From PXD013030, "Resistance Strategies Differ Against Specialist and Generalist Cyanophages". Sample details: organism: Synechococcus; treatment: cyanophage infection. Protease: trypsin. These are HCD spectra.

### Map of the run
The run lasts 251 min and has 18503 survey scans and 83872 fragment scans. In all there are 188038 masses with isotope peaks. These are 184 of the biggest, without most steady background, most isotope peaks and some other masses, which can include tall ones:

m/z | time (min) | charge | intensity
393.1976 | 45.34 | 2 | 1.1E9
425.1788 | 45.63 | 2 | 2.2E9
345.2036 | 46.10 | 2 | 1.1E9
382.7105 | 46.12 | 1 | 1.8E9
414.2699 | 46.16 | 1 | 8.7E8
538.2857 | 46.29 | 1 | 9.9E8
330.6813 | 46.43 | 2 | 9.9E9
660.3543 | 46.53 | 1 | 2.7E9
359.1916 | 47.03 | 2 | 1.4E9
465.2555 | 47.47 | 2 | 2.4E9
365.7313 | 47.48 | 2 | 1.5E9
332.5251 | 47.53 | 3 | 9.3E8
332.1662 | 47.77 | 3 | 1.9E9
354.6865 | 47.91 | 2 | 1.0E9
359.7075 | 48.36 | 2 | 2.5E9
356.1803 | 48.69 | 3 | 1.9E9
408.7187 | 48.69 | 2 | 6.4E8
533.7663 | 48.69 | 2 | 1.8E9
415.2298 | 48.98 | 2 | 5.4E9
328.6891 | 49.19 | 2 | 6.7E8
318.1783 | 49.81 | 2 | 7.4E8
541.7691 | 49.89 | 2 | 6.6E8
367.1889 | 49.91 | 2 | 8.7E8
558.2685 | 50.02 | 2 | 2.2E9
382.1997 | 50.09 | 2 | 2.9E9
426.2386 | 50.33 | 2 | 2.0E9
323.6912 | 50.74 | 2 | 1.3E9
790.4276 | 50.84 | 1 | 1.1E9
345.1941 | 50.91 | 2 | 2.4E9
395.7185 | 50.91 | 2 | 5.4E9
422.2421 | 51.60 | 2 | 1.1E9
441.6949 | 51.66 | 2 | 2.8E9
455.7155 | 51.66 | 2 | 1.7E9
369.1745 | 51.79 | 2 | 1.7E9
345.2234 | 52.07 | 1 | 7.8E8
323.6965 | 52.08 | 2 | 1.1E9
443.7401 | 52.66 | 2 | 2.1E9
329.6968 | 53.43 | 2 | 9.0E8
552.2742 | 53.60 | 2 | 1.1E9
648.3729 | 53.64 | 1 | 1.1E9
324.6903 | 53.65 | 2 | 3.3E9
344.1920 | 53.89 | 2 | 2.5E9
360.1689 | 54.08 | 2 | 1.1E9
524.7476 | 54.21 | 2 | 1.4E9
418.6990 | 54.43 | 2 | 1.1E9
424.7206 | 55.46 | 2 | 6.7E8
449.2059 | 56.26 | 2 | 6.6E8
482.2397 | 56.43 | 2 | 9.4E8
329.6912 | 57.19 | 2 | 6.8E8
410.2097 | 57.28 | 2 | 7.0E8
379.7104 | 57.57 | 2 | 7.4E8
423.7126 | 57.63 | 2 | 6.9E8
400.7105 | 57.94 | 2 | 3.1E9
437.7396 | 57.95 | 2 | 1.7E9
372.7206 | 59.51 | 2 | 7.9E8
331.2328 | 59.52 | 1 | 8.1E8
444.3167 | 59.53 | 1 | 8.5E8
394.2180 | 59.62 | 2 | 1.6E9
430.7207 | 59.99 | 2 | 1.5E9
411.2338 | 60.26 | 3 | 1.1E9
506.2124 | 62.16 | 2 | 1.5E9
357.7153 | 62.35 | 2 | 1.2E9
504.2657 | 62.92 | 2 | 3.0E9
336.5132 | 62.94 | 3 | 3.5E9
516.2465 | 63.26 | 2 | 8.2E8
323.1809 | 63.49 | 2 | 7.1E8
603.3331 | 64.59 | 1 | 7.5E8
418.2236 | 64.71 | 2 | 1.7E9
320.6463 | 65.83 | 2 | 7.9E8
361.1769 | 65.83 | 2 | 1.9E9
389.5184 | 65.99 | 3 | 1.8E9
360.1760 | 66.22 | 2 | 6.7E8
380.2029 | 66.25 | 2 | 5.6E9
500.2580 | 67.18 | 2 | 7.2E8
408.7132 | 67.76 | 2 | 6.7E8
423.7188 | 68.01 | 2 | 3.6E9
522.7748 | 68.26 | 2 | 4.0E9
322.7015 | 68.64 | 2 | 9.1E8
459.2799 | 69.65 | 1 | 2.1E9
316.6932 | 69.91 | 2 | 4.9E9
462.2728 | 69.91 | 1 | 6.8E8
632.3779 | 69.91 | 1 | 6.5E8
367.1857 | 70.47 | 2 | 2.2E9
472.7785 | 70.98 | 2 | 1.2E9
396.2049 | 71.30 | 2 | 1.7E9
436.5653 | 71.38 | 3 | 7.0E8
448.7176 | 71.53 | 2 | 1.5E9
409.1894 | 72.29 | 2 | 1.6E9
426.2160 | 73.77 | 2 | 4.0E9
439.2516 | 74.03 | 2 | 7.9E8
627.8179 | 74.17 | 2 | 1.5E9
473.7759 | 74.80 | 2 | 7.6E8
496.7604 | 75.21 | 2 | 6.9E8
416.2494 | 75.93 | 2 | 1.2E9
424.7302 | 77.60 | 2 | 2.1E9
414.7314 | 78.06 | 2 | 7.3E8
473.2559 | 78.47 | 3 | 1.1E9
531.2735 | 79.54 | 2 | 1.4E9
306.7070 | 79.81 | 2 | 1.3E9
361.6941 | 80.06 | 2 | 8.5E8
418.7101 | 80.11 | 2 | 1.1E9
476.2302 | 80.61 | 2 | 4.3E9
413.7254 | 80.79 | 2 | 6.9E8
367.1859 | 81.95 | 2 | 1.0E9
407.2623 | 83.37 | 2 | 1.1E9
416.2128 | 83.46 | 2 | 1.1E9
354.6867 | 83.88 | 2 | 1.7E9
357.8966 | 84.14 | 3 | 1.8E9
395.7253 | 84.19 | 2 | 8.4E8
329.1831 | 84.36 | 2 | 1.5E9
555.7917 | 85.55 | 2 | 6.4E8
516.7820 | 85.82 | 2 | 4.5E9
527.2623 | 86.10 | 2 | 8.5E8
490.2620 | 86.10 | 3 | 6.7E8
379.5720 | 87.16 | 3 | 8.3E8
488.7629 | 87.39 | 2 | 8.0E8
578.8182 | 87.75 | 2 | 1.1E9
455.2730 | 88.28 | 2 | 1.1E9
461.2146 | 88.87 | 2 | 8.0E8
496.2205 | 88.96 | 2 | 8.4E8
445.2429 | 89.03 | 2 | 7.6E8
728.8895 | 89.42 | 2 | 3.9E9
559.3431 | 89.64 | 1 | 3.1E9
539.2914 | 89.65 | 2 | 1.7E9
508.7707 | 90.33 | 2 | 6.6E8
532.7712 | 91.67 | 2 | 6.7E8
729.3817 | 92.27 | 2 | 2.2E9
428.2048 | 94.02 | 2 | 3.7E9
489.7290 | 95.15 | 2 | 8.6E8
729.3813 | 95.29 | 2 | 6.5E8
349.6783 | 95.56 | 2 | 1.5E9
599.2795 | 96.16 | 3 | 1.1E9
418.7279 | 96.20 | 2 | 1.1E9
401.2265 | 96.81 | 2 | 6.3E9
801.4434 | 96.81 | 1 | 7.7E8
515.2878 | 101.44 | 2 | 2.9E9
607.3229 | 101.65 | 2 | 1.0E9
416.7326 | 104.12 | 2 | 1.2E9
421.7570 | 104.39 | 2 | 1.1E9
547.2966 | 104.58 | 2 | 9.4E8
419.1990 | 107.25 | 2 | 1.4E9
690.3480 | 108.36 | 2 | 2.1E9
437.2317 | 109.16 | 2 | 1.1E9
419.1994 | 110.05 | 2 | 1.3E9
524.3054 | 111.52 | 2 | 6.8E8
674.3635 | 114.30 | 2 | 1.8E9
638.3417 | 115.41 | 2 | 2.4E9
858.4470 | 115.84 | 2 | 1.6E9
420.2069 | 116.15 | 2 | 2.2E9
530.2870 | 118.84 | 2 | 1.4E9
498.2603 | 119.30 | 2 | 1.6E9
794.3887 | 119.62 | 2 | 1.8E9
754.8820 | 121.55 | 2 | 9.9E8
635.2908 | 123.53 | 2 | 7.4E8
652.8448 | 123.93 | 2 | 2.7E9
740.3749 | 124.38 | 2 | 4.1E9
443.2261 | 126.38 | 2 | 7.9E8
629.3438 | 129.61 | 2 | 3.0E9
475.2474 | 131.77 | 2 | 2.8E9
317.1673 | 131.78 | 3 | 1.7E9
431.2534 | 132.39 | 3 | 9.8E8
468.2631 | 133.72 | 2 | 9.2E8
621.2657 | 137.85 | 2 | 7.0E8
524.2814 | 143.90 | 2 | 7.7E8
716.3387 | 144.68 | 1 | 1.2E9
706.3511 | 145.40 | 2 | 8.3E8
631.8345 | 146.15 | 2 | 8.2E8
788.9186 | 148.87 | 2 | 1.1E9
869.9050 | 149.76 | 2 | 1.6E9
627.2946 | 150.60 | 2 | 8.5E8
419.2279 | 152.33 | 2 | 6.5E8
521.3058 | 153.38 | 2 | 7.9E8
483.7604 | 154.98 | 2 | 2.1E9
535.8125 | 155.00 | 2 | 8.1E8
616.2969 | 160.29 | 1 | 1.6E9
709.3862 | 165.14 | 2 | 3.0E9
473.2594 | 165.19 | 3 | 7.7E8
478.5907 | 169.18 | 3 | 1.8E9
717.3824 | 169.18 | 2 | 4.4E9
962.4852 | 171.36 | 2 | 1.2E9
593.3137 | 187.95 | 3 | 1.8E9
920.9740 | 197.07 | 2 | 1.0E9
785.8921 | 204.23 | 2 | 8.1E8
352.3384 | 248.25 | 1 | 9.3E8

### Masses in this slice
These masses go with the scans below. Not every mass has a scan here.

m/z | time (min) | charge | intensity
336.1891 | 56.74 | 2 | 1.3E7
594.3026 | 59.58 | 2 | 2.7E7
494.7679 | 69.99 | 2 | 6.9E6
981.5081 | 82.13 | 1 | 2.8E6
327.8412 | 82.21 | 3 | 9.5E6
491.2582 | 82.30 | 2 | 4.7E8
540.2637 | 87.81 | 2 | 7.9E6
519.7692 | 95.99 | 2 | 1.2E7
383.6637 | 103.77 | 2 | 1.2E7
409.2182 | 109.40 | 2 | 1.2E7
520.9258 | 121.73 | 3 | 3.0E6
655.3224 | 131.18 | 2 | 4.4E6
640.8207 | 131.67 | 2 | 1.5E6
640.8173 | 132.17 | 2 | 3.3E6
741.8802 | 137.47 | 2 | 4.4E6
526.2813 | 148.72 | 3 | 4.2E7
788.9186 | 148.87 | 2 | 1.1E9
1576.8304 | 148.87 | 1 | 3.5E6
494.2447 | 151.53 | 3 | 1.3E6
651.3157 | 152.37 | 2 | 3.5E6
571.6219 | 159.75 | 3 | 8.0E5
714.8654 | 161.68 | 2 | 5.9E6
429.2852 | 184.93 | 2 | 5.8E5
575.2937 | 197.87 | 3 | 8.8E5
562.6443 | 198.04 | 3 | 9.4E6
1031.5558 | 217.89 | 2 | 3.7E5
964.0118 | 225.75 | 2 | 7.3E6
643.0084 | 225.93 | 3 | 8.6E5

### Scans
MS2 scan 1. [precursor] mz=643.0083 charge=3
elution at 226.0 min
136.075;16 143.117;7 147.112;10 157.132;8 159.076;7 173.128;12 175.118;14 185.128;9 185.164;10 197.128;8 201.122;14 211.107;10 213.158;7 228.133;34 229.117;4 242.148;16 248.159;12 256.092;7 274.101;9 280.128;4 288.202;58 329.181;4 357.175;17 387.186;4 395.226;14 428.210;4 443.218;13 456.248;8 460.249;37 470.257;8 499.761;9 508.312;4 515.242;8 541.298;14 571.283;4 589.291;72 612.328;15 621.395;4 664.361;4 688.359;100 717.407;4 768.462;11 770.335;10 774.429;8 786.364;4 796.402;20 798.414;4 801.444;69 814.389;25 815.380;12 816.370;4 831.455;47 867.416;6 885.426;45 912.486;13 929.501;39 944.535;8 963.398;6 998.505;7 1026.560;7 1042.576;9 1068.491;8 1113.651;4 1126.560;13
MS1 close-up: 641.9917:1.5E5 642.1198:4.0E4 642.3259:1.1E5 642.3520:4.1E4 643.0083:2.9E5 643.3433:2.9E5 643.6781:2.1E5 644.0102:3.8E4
Candidate: VQELAASDALQLVEGDLR
Confidence: near certain, 99%
Peaks accounted for: internal LA-CO at 157.132, internal AS at 159.076, y1 at 175.118, internal LA at 185.128, internal LV-CO at 185.164, internal VE-CO at 201.122, b2-NH3 at 211.107, internal LV at 213.158, b2 at 228.133, internal VE at 229.117, internal LQ at 242.148, internal ASD-H2O at 256.092, internal ASD at 274.101, y2 at 288.202, a3 at 329.181, b3 at 357.175, internal SDAL at 387.186, internal DALQ at 428.210, y4-NH3 at 443.218, y8-H2O(2+) at 456.248, y4 at 460.249, b4 at 470.257, b5 at 541.298, y5-H2O at 571.283, y5 at 589.291, b6 at 612.328, y6 at 688.359, y7 at 801.444, b8 at 814.389, b9-H2O at 867.416, b9 at 885.426, y8 at 929.501, b10 at 998.505, y9 at 1042.576, b11 at 1126.560

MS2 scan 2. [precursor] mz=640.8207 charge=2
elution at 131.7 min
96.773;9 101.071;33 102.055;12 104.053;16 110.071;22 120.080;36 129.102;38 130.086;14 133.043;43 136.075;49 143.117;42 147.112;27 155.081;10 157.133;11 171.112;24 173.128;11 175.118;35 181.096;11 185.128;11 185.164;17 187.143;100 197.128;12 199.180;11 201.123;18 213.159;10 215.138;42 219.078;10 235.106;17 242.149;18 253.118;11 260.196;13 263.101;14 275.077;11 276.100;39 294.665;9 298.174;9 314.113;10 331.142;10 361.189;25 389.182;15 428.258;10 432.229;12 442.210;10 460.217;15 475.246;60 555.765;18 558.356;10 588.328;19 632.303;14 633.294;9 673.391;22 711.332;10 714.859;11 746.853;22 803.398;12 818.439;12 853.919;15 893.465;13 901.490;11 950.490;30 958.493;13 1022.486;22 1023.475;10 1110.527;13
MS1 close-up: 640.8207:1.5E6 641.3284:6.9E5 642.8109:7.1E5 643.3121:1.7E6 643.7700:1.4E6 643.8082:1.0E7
Candidate: GLC(cam)GGYN(deam)ANIIK
Confidence: very likely, 95%
Peaks accounted for: y1-H2O at 129.102, y1-NH3 at 130.086, imm C(cam) at 133.043, imm Y at 136.075, a2 at 143.117, y1 at 147.112, b2 at 171.112, y2 at 260.196, internal C(cam)GG at 275.077, b3 at 331.142, y10(2+) at 555.765, y5 at 558.356, prec-NH3(2+) at 632.303, y6 at 673.391, y8 at 893.465, y9 at 950.490, y10 at 1110.527

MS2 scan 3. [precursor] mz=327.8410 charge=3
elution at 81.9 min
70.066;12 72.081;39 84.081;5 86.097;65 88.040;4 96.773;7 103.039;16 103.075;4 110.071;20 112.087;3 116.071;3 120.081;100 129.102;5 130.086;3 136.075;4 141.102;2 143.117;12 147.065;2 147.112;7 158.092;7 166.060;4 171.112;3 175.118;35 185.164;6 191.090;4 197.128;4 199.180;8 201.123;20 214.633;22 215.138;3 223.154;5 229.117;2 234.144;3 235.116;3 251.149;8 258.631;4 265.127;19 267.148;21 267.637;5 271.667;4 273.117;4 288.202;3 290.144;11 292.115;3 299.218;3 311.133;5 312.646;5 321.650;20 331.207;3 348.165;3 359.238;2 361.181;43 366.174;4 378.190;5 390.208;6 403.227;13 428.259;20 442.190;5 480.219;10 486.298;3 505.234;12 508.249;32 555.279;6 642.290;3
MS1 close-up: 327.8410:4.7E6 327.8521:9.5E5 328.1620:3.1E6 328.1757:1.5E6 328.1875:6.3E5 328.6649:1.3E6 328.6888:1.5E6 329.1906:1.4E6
Candidate: HIDNVLDR
Confidence: near certain, 99%
Peaks accounted for: imm V at 72.081, imm L/I at 86.097, imm D at 88.040, imm H at 110.071, imm R-NH3 at 112.087, y1-NH3 at 158.092, y1 at 175.118, a2 at 223.154, b2 at 251.149, y2-NH3 at 273.117, y2 at 290.144, b3-H2O at 348.165, b3 at 366.174, y3 at 403.227, b4 at 480.219

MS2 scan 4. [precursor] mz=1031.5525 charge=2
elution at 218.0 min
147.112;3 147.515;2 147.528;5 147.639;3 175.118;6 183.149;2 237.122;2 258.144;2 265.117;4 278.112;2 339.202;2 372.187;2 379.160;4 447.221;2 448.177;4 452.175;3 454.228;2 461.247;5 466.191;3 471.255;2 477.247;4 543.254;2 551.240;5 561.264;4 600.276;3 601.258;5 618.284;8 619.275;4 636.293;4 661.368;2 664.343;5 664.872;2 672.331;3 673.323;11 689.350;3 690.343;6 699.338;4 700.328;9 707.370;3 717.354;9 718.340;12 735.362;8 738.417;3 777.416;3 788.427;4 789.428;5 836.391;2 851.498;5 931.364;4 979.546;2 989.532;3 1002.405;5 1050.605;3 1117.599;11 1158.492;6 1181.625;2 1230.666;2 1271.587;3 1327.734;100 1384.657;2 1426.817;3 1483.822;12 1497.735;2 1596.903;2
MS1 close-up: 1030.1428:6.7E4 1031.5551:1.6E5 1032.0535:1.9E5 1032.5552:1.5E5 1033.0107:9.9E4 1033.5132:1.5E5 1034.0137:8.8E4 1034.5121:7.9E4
Candidate: TYNSLGVPIGATVQAIQAMK
Confidence: near certain, 99%
Peaks accounted for: y1 at 147.112, a2 at 237.122, internal SLG at 258.144, b2 at 265.117, internal YN at 278.112, internal PIGA at 339.202, internal NSLG at 372.187, b3 at 379.160, b4-H2O at 448.177, b4 at 466.191, y4 at 477.247, b5-H2O at 561.264, b6-H2O at 618.284, b6-NH3 at 619.275, b6 at 636.293, y6 at 661.368, a7 at 707.370, b7-H2O at 717.354, b7-NH3 at 718.340, b7 at 735.362, y7 at 789.428, y9 at 989.532, y11 at 1117.599, y13 at 1327.734, y15 at 1483.822, y16 at 1596.903

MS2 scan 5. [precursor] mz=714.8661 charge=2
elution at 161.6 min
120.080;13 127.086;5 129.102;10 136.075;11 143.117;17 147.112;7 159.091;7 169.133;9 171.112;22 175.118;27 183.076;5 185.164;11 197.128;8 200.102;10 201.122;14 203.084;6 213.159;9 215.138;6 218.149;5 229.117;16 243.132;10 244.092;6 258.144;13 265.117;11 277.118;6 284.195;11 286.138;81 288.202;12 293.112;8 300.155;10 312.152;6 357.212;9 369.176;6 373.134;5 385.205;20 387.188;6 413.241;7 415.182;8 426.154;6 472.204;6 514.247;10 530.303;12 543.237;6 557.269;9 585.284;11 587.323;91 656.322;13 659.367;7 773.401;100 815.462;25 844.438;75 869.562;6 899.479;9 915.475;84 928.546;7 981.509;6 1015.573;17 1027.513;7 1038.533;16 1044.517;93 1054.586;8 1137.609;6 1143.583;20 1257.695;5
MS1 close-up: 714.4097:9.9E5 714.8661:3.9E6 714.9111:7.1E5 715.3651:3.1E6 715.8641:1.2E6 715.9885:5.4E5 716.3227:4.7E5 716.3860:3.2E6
Candidate: GDIVEAAWGNQIR
Confidence: near certain, 98%
Peaks accounted for: imm W at 159.091, y1 at 175.118, internal IV-CO at 185.164, internal DI-CO at 201.122, internal IV at 213.159, internal DI at 229.117, a3 at 258.144, b3 at 286.138, y2 at 288.202, internal VEA at 300.155, a4 at 357.212, b4 at 385.205, b5 at 514.247, y4 at 530.303, b6 at 585.284, y5 at 587.323, b7 at 656.322, y6 at 773.401, y7 at 844.438, y8 at 915.475, y9 at 1044.517, y10 at 1143.583

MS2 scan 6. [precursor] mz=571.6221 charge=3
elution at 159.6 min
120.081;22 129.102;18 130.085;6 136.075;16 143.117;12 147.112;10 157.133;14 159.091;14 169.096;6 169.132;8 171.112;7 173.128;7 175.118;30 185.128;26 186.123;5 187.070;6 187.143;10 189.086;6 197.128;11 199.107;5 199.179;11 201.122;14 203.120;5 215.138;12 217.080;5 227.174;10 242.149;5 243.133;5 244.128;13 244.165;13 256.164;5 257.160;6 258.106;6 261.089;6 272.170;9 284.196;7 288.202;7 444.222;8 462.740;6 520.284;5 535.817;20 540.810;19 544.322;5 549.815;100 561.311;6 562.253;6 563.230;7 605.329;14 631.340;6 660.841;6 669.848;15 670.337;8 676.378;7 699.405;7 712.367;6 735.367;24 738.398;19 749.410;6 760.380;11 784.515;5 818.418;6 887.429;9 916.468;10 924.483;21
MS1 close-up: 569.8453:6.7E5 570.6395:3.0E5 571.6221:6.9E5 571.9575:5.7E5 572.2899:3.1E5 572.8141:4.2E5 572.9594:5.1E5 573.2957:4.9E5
Candidate: SGVMEATLWGHQLQR
Confidence: near certain, 99%
Peaks accounted for: imm W at 159.091, y1 at 175.118, b3 at 244.128, y7(2+) at 462.740, y4 at 544.322, y10(2+) at 605.329, y11-H2O(2+) at 660.841, y11(2+) at 669.848, y12(2+) at 735.367, y6 at 738.398, y7 at 924.483

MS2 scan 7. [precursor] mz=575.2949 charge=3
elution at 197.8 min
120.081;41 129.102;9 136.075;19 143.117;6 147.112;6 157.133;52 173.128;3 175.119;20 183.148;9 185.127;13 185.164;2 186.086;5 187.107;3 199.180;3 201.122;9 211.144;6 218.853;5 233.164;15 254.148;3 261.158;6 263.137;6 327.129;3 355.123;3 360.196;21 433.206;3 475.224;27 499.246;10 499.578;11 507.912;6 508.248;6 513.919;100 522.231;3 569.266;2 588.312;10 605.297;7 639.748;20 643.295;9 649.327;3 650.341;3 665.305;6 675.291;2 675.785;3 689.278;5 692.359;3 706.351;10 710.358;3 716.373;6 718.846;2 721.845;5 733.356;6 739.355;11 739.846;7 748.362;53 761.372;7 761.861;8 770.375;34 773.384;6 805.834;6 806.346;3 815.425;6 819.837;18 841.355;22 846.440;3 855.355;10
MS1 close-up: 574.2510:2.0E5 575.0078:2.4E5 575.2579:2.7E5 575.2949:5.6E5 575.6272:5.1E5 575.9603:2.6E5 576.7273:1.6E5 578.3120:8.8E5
Candidate: AIPLLEYAPITQNSR + a calcium ion in place of two protons (+37.947 Da) (site open)
Confidence: long shot, 35%
Peaks accounted for: imm Y at 136.075, a2 at 157.133, y1 at 175.119, b2 at 185.127, y13(3+) at 513.919, y5 at 605.297, y11(2+) at 665.305, y12(2+) at 721.845, y13-H2O(2+) at 761.372, y13-NH3(2+) at 761.861, y13(2+) at 770.375, y7 at 815.425

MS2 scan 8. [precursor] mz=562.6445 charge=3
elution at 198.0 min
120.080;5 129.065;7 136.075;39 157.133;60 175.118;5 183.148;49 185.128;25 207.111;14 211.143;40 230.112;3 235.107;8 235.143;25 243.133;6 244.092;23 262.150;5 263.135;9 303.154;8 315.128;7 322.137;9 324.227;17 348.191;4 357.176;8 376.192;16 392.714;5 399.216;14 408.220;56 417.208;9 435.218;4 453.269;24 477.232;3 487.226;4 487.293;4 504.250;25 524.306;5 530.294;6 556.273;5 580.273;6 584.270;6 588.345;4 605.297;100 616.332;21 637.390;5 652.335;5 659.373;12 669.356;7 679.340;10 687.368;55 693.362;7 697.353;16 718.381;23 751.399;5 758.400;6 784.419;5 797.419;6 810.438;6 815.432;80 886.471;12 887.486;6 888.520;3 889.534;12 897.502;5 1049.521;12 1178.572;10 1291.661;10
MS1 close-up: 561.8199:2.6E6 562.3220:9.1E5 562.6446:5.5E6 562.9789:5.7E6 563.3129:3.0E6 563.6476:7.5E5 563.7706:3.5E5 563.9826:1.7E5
Candidate: AIPLLEYAPITQNSR
Confidence: near certain, 99%
Peaks accounted for: imm Y at 136.075, a2 at 157.133, y1 at 175.118, internal IP-CO at 183.148, b2 at 185.128, internal YA-CO at 207.111, internal IP at 211.143, internal TQ at 230.112, internal YA at 235.107, internal LE at 243.133, y2 at 262.150, y5(2+) at 303.154, internal IPL at 324.227, y3 at 376.192, y7-H2O(2+) at 399.216, y7(2+) at 408.220, internal PLLE at 453.269, internal LEYA at 477.232, y4-NH3 at 487.226, y4 at 504.250, y5 at 605.297, internal PLLEY at 616.332, b6 at 637.390, internal PLLEYA at 687.368, y6 at 718.381, y13(2+) at 751.399, y7-H2O at 797.419, y7 at 815.432, y8 at 886.471, y10 at 1178.572, y11 at 1291.661

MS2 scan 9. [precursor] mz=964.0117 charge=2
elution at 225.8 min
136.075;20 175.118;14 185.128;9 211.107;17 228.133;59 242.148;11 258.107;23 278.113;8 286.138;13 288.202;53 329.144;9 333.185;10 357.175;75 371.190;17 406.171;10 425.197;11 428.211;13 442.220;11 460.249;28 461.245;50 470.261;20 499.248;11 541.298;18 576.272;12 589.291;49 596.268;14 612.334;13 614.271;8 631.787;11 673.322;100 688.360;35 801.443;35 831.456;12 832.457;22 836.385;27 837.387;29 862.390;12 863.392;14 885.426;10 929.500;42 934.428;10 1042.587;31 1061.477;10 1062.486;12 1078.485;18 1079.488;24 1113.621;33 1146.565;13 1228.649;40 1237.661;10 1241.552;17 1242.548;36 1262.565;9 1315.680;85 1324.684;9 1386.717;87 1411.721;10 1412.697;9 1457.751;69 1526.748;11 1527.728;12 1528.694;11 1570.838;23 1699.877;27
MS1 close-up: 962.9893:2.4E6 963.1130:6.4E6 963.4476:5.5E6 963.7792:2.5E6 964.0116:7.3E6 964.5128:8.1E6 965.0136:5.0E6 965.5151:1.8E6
Same neutral mass as scan 1, in a different charge state and at about the same time. Shared peaks include scan 1's y1, y2, y4, y5, y6, y7, y8 and y9.
Candidate: VQELAASDALQLVEGDLR
Confidence: near certain, 99%
Peaks accounted for: y1 at 175.118, internal LA at 185.128, b2-NH3 at 211.107, b2 at 228.133, internal LQ at 242.148, internal QE at 258.107, internal VEG at 286.138, y2 at 288.202, b3 at 357.175, internal QEL at 371.190, internal DALQ at 428.211, y4 at 460.249, b4 at 470.261, b5 at 541.298, y5 at 589.291, b6 at 612.334, y6 at 688.360, y7 at 801.443, b9 at 885.426, y8 at 929.500, y9 at 1042.587, y10 at 1113.621, y11 at 1228.649, y12 at 1315.680, y13 at 1386.717, y14 at 1457.751, y15 at 1570.838, y16 at 1699.877

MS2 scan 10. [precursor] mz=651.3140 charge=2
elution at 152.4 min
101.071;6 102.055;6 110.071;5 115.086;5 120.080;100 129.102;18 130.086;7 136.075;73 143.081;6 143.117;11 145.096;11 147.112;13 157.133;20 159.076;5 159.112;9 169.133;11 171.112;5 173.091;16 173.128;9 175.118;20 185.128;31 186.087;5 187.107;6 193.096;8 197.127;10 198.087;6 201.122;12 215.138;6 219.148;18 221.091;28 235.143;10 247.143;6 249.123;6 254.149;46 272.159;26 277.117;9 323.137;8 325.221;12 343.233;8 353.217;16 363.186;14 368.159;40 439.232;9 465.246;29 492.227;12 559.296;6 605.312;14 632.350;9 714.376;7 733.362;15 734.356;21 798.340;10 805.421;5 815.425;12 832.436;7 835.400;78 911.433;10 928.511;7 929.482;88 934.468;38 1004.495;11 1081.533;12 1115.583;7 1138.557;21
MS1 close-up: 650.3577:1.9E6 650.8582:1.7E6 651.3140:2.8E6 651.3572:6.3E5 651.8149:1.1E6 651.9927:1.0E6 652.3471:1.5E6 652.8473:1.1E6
Candidate: YGFVTEIETDK
Confidence: near certain, 99%
Peaks accounted for: imm E at 102.055, imm F at 120.080, y1-H2O at 129.102, y1-NH3 at 130.086, imm Y at 136.075, y1 at 147.112, internal VT-CO at 173.128, a2 at 193.096, internal VT at 201.122, internal FV-CO at 219.148, b2 at 221.091, internal FV at 247.143, y3 at 363.186, b3 at 368.159, y4 at 492.227, y5 at 605.312, y6 at 734.356, y7 at 835.400, y8 at 934.468, y9 at 1081.533, y10 at 1138.557
Likely also present: IASVPVGEAMLGR [z=2] - y1 at 175.118, b2 at 185.128, b3 at 272.159, y7 at 733.362, y8 at 832.436, y9 at 929.482, y11 at 1115.583

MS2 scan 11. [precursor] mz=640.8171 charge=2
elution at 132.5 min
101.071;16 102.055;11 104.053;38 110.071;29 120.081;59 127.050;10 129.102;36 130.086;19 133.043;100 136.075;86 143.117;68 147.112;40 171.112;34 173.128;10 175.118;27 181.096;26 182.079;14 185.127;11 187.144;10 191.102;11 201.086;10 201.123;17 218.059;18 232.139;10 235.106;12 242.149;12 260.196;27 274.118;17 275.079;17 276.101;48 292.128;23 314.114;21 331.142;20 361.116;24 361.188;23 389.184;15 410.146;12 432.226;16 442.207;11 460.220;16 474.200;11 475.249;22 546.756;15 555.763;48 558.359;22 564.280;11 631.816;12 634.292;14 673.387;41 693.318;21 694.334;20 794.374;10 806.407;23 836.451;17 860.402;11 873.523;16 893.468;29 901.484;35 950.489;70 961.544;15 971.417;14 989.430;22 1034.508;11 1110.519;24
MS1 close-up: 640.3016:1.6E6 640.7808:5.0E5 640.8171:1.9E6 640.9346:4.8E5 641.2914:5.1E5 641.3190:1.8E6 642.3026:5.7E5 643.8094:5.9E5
Same precursor as scan 2. The peaks in common include that scan's y1, y2, y5, y6, y8, y9, y10 and y10(2+).
Candidate: GLC(cam)GGYN(deam)ANIIK
Confidence: very likely, 95%
Peaks accounted for: y1-H2O at 129.102, y1-NH3 at 130.086, imm C(cam) at 133.043, imm Y at 136.075, a2 at 143.117, y1 at 147.112, b2 at 171.112, y2 at 260.196, internal C(cam)GG at 275.079, b3 at 331.142, y10(2+) at 555.763, y5 at 558.359, prec-H2O(2+) at 631.816, y6 at 673.387, y7 at 836.451, y8 at 893.468, y9 at 950.489, y10 at 1110.519

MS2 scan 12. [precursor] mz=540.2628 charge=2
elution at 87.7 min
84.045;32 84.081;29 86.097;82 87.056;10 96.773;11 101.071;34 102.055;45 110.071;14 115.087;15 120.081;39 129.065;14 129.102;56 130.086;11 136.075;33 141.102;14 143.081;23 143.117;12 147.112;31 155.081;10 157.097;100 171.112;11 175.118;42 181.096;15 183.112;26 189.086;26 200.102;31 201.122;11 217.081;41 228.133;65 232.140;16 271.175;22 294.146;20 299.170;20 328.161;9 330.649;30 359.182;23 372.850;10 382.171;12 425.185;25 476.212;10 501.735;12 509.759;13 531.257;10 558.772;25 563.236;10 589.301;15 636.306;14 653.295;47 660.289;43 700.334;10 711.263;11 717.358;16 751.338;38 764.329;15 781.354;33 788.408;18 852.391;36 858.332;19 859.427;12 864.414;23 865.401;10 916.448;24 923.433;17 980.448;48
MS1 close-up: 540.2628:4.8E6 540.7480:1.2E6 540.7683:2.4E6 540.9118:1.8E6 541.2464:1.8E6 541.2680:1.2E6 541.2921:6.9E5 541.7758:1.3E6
Candidate: VGAAQIDMM(ox)K
Confidence: very likely, 90%
Close rivals: VGAAQIDM(ox)MK, long shot, 10%
Fragments explained for the leading candidate: imm Q-NH3 at 84.045, imm K-NH3 at 84.081, imm L/I at 86.097, imm Q at 101.071, a2 at 129.102, y1-NH3 at 130.086, y1 at 147.112, b2 at 157.097, internal GAA at 200.102, b3 at 228.133, a4 at 271.175, y2 at 294.146, b4 at 299.170, internal GAAQ at 328.161, y6-H2O(2+) at 382.171, y3 at 425.185, y4-CH4SO at 476.212, prec-H2O(2+) at 531.257, y5-CH4SO at 589.301, y5 at 653.295, y6-CH4SO at 717.358, y6-NH3 at 764.329, y6 at 781.354, y7 at 852.391, y8-CH4SO at 859.427, y9-CH4SO at 916.448, y8 at 923.433, y9 at 980.448
Likely also present: GSEHNDAFVPTDDGR [z=3] - y1 at 175.118, y2 at 232.140, y5 at 563.236, y6 at 660.289, b7 at 711.263, b8 at 858.332

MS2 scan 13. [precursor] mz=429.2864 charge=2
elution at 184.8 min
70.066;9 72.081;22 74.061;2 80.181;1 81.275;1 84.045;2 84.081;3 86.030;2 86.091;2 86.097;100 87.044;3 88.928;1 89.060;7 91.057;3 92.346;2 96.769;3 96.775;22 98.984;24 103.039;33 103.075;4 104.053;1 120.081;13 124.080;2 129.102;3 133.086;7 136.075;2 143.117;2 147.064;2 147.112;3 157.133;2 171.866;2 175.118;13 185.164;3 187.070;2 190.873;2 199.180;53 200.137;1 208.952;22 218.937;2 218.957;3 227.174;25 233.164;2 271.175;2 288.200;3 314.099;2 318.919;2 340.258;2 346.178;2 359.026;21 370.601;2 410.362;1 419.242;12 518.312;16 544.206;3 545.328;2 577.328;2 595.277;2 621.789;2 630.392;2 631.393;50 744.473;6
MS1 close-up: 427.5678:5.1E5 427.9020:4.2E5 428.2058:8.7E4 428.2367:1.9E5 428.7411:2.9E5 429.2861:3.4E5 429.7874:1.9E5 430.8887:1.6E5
Candidate: LLLVMLR
Confidence: near certain, 99%
Peaks accounted for: imm V at 72.081, imm L/I at 86.097, imm M at 104.053, y1 at 175.118, a2 at 199.180, b2 at 227.174, y2-NH3 at 271.175, y2 at 288.200, b3 at 340.258, y3 at 419.242, y4 at 518.312, y5 at 631.393, y6 at 744.473

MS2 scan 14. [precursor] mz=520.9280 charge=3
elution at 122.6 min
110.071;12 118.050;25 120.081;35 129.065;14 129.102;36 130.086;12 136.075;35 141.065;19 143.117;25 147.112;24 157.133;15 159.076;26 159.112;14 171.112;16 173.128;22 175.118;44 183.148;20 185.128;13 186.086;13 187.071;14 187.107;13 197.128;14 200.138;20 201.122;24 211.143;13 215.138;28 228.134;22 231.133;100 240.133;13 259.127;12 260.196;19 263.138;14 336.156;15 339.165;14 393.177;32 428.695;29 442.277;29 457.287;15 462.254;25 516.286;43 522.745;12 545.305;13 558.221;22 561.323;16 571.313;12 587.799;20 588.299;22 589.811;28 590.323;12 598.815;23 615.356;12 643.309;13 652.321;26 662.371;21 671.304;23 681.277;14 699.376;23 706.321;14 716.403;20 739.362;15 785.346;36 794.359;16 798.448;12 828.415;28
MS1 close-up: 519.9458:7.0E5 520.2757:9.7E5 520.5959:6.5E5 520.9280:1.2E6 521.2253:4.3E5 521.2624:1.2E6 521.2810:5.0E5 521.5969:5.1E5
Candidate: ASVELQNLSHSYGR
Confidence: very likely, 90%
Peaks accounted for: imm H at 110.071, imm Y at 136.075, b2-H2O at 141.065, b2 at 159.076, y1 at 175.118, b3-H2O at 240.133, y9-NH3(2+) at 522.745, y10(2+) at 587.799, y10(2+) 13C at 588.299, y11-H2O(2+) at 643.309, y11(2+) at 652.321, y6 at 706.321

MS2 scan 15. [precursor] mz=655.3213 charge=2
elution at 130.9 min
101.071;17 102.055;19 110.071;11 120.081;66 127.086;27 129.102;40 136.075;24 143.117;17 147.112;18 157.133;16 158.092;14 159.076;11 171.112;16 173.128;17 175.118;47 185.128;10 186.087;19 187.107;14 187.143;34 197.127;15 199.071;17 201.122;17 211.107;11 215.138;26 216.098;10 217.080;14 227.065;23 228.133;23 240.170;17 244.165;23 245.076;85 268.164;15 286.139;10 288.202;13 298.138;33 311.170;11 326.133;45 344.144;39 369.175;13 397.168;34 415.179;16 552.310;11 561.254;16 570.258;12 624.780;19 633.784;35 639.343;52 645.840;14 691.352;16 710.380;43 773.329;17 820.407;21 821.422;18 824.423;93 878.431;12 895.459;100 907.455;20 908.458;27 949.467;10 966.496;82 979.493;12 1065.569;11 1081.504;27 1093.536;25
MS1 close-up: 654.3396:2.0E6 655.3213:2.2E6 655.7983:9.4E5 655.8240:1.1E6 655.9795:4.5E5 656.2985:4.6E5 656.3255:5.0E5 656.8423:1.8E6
Candidate: EDVAANASTYLR
Confidence: near certain, 99%
Peaks accounted for: a1 at 102.055, imm Y at 136.075, internal VA-CO at 143.117, y1-NH3 at 158.092, internal AS at 159.076, internal VA at 171.112, y1 at 175.118, internal AN at 186.087, a2 at 217.080, b2-H2O at 227.065, b2 at 245.076, internal DVA at 286.139, y2 at 288.202, b3-H2O at 326.133, b3 at 344.144, b4-H2O at 397.168, b4 at 415.179, y4 at 552.310, y5 at 639.343, y6 at 710.380, y7 at 824.423, y8-NH3 at 878.431, y8 at 895.459, y9-NH3 at 949.467, y9 at 966.496, y10 at 1065.569

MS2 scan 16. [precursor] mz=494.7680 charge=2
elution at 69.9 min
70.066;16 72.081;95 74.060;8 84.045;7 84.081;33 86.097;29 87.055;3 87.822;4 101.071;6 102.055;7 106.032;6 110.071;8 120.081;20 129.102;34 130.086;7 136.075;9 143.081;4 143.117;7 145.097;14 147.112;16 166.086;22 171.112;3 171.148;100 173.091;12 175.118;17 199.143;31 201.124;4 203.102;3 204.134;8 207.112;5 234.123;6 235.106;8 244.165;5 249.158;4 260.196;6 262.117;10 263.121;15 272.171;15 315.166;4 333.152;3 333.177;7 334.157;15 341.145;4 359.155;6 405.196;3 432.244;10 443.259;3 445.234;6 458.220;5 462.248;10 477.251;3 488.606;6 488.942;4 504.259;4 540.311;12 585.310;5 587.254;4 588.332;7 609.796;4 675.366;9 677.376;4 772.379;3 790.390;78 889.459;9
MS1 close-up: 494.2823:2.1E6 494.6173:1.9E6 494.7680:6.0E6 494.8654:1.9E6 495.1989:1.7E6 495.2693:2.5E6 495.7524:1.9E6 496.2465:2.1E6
Candidate: no reliable match

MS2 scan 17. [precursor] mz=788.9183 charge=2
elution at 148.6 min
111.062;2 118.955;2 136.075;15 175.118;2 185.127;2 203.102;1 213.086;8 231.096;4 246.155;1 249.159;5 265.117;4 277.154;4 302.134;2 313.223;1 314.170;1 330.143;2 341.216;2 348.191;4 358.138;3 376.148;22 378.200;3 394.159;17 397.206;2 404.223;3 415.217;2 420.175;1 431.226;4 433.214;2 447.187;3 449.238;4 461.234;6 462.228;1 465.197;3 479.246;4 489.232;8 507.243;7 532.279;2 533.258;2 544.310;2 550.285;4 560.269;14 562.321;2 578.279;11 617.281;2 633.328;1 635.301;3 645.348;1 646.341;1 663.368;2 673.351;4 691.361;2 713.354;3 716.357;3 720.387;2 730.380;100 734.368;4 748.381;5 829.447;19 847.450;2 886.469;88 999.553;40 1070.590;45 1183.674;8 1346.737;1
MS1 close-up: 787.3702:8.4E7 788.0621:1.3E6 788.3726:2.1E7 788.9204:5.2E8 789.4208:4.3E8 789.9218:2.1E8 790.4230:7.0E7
Candidate: ETYIALGVPTQSAAR
Confidence: near certain, 99%
Peaks accounted for: imm Y at 136.075, y1 at 175.118, internal IA at 185.127, a2 at 203.102, b2-H2O at 213.086, b2 at 231.096, y2 at 246.155, internal YI-CO at 249.159, internal TY at 265.117, internal YI at 277.154, internal ALGV at 341.216, internal YIA at 348.191, b3-H2O at 376.148, internal TYI at 378.200, b3 at 394.159, y4 at 404.223, internal TYIA at 449.238, a4 at 479.246, b4-H2O at 489.232, b4 at 507.243, y5 at 532.279, a5 at 550.285, b5-H2O at 560.269, b5 at 578.279, y6 at 633.328, a6 at 663.368, b6-H2O at 673.351, b6 at 691.361, y7-NH3 at 713.354, a7 at 720.387, y7 at 730.380, b7 at 748.381, y8 at 829.447, b8 at 847.450, y9 at 886.469, y10 at 999.553, y11 at 1070.590, y12 at 1183.674, y13 at 1346.737

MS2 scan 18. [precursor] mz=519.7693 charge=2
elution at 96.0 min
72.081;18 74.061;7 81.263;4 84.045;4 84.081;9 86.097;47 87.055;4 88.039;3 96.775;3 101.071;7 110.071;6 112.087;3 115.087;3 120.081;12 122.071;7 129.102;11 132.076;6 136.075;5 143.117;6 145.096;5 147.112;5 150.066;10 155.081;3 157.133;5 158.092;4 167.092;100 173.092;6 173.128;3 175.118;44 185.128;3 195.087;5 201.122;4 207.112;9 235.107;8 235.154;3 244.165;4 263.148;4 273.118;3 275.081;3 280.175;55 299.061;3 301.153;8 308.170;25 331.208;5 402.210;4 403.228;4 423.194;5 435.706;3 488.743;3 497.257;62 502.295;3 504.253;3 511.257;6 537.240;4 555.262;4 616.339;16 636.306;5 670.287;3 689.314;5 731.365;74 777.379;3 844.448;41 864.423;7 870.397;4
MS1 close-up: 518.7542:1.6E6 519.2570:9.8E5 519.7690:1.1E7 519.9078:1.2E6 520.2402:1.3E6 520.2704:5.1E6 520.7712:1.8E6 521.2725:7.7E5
Relative to scan 3, the neutral mass is about 57.02 Da heavier. The peaks in common include scan 3's y1 and y3. Shifted by that mass: that scan's b2 to 308.170, b3 to 423.194, b4 to 537.240.
Candidate: H(cam)IDNVLDR
Confidence: toss-up, 60%
Close rivals: (cam)-HIDNVLDR, long shot, 25%
Fragments explained for the leading candidate: imm V at 72.081, imm L/I at 86.097, imm N at 87.055, imm D at 88.039, imm H at 110.071, imm R-NH3 at 112.087, y1-NH3 at 158.092, a1 at 167.092, y1 at 175.118, y2-NH3 at 273.118, a2 at 280.175, b2 at 308.170, y3 at 403.228, b3 at 423.194, y4 at 502.295, prec-NH3(2+) at 511.257, b4 at 537.240, y5 at 616.339, b5 at 636.306, y6 at 731.365, y7 at 844.448, b7 at 864.423

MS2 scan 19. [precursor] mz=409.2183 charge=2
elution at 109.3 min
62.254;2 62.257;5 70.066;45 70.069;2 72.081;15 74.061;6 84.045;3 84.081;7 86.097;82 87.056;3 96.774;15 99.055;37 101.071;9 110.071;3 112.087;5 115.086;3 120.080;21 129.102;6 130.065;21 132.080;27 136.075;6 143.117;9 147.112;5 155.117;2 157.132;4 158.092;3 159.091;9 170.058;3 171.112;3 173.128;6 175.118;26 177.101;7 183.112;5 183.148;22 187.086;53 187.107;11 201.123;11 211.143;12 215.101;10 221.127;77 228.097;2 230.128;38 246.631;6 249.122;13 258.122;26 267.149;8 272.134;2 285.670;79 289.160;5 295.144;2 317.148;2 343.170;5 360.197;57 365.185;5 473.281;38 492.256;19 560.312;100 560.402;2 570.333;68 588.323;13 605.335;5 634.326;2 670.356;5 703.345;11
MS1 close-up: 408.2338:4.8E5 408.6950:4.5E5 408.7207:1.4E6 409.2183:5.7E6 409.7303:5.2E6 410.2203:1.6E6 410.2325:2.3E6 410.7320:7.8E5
Candidate: AWSLANR
Confidence: near certain, 99%
Peaks accounted for: imm L/I at 86.097, imm N at 87.056, imm R-NH3 at 112.087, y1-NH3 at 158.092, imm W at 159.091, y1 at 175.118, a2 at 230.128, b2 at 258.122, y2-NH3 at 272.134, y2 at 289.160, y3-NH3 at 343.170, y3 at 360.197, y6-NH3(2+) at 365.185, y4 at 473.281, y5 at 560.312

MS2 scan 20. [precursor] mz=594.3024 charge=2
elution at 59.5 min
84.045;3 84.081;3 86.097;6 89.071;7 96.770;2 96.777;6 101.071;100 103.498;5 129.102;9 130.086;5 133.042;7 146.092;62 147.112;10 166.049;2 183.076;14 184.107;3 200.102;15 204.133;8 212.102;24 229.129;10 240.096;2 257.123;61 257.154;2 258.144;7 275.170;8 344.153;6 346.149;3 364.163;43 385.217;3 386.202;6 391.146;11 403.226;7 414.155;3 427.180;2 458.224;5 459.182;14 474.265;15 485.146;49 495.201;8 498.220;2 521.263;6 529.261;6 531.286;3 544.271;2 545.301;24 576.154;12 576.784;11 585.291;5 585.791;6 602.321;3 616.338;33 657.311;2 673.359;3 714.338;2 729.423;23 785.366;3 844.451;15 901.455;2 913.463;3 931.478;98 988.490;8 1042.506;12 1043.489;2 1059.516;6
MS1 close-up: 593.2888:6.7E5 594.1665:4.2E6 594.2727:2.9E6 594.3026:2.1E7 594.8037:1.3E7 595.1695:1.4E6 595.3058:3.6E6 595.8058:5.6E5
Candidate: (cam)-AQSDLAAAQQK
Confidence: likely, 70%
Peaks accounted for: imm Q-NH3 at 84.045, imm K-NH3 at 84.081, imm L/I at 86.097, a1 at 101.071, y1-H2O at 129.102, y1-NH3 at 130.086, y1 at 147.112, internal AQ at 200.102, a2 at 229.129, b2-NH3 at 240.096, b2 at 257.123, y2-NH3 at 258.144, y2 at 275.170, b3 at 344.153, y3-H2O at 385.217, y3-NH3 at 386.202, y3 at 403.226, b4 at 459.182, y4 at 474.265, y10-H2O(2+) at 521.263, y5 at 545.301, prec-H2O(2+) at 585.291, prec-NH3(2+) at 585.791, y6 at 616.338, b7 at 714.338, y7 at 729.423, b8 at 785.366, y8 at 844.451, y9-H2O at 913.463, y9 at 931.478, y10-NH3 at 1042.506

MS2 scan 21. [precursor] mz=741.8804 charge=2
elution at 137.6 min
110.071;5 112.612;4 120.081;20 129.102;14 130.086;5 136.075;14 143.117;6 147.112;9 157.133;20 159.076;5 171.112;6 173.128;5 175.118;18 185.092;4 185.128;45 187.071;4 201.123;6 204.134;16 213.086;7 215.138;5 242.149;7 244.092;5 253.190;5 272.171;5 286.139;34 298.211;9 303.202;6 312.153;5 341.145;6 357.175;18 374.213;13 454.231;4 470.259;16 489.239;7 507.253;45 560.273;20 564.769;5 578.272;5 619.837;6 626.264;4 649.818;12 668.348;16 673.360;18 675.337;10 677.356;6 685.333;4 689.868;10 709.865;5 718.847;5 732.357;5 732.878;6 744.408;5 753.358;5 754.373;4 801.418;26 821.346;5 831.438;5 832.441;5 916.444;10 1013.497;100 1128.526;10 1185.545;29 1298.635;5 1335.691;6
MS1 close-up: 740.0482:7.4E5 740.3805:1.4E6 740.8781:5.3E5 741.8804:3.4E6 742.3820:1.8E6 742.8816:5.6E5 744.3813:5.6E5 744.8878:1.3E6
Candidate: LALGDPDGAIADQAR
Confidence: near certain, 99%
Peaks accounted for: internal LG-CO at 143.117, a2 at 157.133, internal AD-CO at 159.076, internal LG at 171.112, y1 at 175.118, internal DP-CO at 185.092, b2 at 185.128, internal AD at 187.071, internal DP at 213.086, internal ALG at 242.149, internal DQ at 244.092, internal LGD at 286.139, b3 at 298.211, internal PDGA at 341.145, internal ALGD at 357.175, y3 at 374.213, internal PDGAI at 454.231, b5 at 470.259, y4 at 489.239, y10(2+) at 507.253, y5 at 560.273, y11(2+) at 564.769, y13(2+) at 649.818, y6 at 673.360, y14(2+) at 685.333, prec-H2O(2+) at 732.878, y8 at 801.418, y9 at 916.444, y10 at 1013.497, y11 at 1128.526, y12 at 1185.545, y13 at 1298.635

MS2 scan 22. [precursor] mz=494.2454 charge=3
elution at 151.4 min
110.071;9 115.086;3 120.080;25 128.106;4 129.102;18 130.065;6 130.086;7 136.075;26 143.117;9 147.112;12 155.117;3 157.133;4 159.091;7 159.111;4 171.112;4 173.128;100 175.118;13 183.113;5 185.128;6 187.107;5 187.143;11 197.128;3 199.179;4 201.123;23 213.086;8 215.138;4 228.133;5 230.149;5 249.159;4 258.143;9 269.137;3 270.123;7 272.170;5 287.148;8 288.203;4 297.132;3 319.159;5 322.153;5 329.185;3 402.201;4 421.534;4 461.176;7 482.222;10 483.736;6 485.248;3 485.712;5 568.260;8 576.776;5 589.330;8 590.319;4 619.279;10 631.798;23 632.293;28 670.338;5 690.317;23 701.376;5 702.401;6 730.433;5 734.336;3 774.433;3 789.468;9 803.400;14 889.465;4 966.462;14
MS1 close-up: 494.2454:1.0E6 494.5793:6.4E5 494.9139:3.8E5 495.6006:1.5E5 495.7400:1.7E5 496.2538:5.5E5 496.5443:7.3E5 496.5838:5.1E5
Candidate: TVQWYIAHYGDK
Confidence: near certain, 99%
Peaks accounted for: imm H at 110.071, y1-H2O at 129.102, y1-NH3 at 130.086, imm Y at 136.075, y1 at 147.112, internal IA-CO at 157.133, imm W at 159.091, a2 at 173.128, b2-H2O at 183.113, internal IA at 185.128, b2 at 201.123, internal VQ at 228.133, y3 at 319.159, y7(2+) at 402.201, y4 at 482.222, y8(2+) at 483.736, internal YIAH at 485.248, y9-NH3(2+) at 568.260, y9(2+) at 576.776, y5 at 619.279, y10-H2O(2+) at 631.798, y10-NH3(2+) at 632.293, y6 at 690.317, y7 at 803.400, y8 at 966.462

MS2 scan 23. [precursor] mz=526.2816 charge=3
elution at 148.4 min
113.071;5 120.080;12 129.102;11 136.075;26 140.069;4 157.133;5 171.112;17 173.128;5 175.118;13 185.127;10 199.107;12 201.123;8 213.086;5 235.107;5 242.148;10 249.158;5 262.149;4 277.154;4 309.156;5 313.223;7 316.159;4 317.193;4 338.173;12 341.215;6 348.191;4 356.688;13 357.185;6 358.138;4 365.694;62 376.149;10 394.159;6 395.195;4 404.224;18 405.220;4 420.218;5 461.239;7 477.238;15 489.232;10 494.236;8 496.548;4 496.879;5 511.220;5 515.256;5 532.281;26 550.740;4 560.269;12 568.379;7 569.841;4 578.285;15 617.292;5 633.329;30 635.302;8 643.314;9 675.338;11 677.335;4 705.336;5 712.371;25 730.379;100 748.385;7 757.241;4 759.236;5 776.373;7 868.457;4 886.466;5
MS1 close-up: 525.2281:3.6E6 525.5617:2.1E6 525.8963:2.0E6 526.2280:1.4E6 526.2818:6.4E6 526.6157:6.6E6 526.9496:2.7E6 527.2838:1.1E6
The same neutral mass as scan 17, at another charge and at about the same time. Recurring here: that scan's b5, b7, y1, y4, y5, y6, y7 and y9.
Candidate: ETYIALGVPTQSAAR
Confidence: near certain, 99%
Peaks accounted for: imm Y at 136.075, internal IA-CO at 157.133, internal LG at 171.112, y1 at 175.118, internal IA at 185.127, internal PT at 199.107, b2-H2O at 213.086, internal ALG at 242.148, internal YI-CO at 249.158, internal YI at 277.154, y3 at 317.193, internal ALGV at 341.215, internal YIA at 348.191, y7-H2O(2+) at 356.688, y7-NH3(2+) at 357.185, y7(2+) at 365.694, b3-H2O at 376.149, b3 at 394.159, y4 at 404.224, b4-H2O at 489.232, y5-NH3 at 515.256, y5 at 532.281, b5-H2O at 560.269, b5 at 578.285, y6 at 633.329, y7-H2O at 712.371, y7 at 730.379, b7 at 748.385, y9-H2O at 868.457, y9 at 886.466

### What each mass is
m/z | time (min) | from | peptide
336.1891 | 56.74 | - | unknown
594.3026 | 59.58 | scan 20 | (cam)-AQSDLAAAQQK (uncertain)
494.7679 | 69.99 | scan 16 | unknown
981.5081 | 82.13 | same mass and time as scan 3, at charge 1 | HIDNVLDR
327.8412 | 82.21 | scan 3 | HIDNVLDR
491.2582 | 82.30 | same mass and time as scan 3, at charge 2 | HIDNVLDR
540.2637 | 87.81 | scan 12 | VGAAQIDMM(ox)K (site uncertain)
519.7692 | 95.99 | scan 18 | H(cam)IDNVLDR (site uncertain)
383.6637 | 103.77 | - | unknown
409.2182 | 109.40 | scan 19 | AWSLANR
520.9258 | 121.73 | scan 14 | ASVELQNLSHSYGR
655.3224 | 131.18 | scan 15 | EDVAANASTYLR
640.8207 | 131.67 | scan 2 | GLC(cam)GGYN(deam)ANIIK
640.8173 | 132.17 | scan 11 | GLC(cam)GGYN(deam)ANIIK
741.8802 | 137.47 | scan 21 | LALGDPDGAIADQAR
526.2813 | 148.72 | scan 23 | ETYIALGVPTQSAAR
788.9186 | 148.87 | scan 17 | ETYIALGVPTQSAAR
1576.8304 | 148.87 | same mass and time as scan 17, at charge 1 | ETYIALGVPTQSAAR
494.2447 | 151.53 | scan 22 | TVQWYIAHYGDK
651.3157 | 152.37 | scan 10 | YGFVTEIETDK
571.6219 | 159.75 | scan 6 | SGVMEATLWGHQLQR
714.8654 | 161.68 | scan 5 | GDIVEAAWGNQIR
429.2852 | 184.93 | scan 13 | LLLVMLR
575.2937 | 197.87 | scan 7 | AIPLLEYAPITQNSR, carrying a calcium ion in place of two protons (+37.947 Da) at an undetermined site (only a guess)
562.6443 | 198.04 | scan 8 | AIPLLEYAPITQNSR
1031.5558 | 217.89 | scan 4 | TYNSLGVPIGATVQAIQAMK
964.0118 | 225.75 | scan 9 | VQELAASDALQLVEGDLR
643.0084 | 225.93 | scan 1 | VQELAASDALQLVEGDLR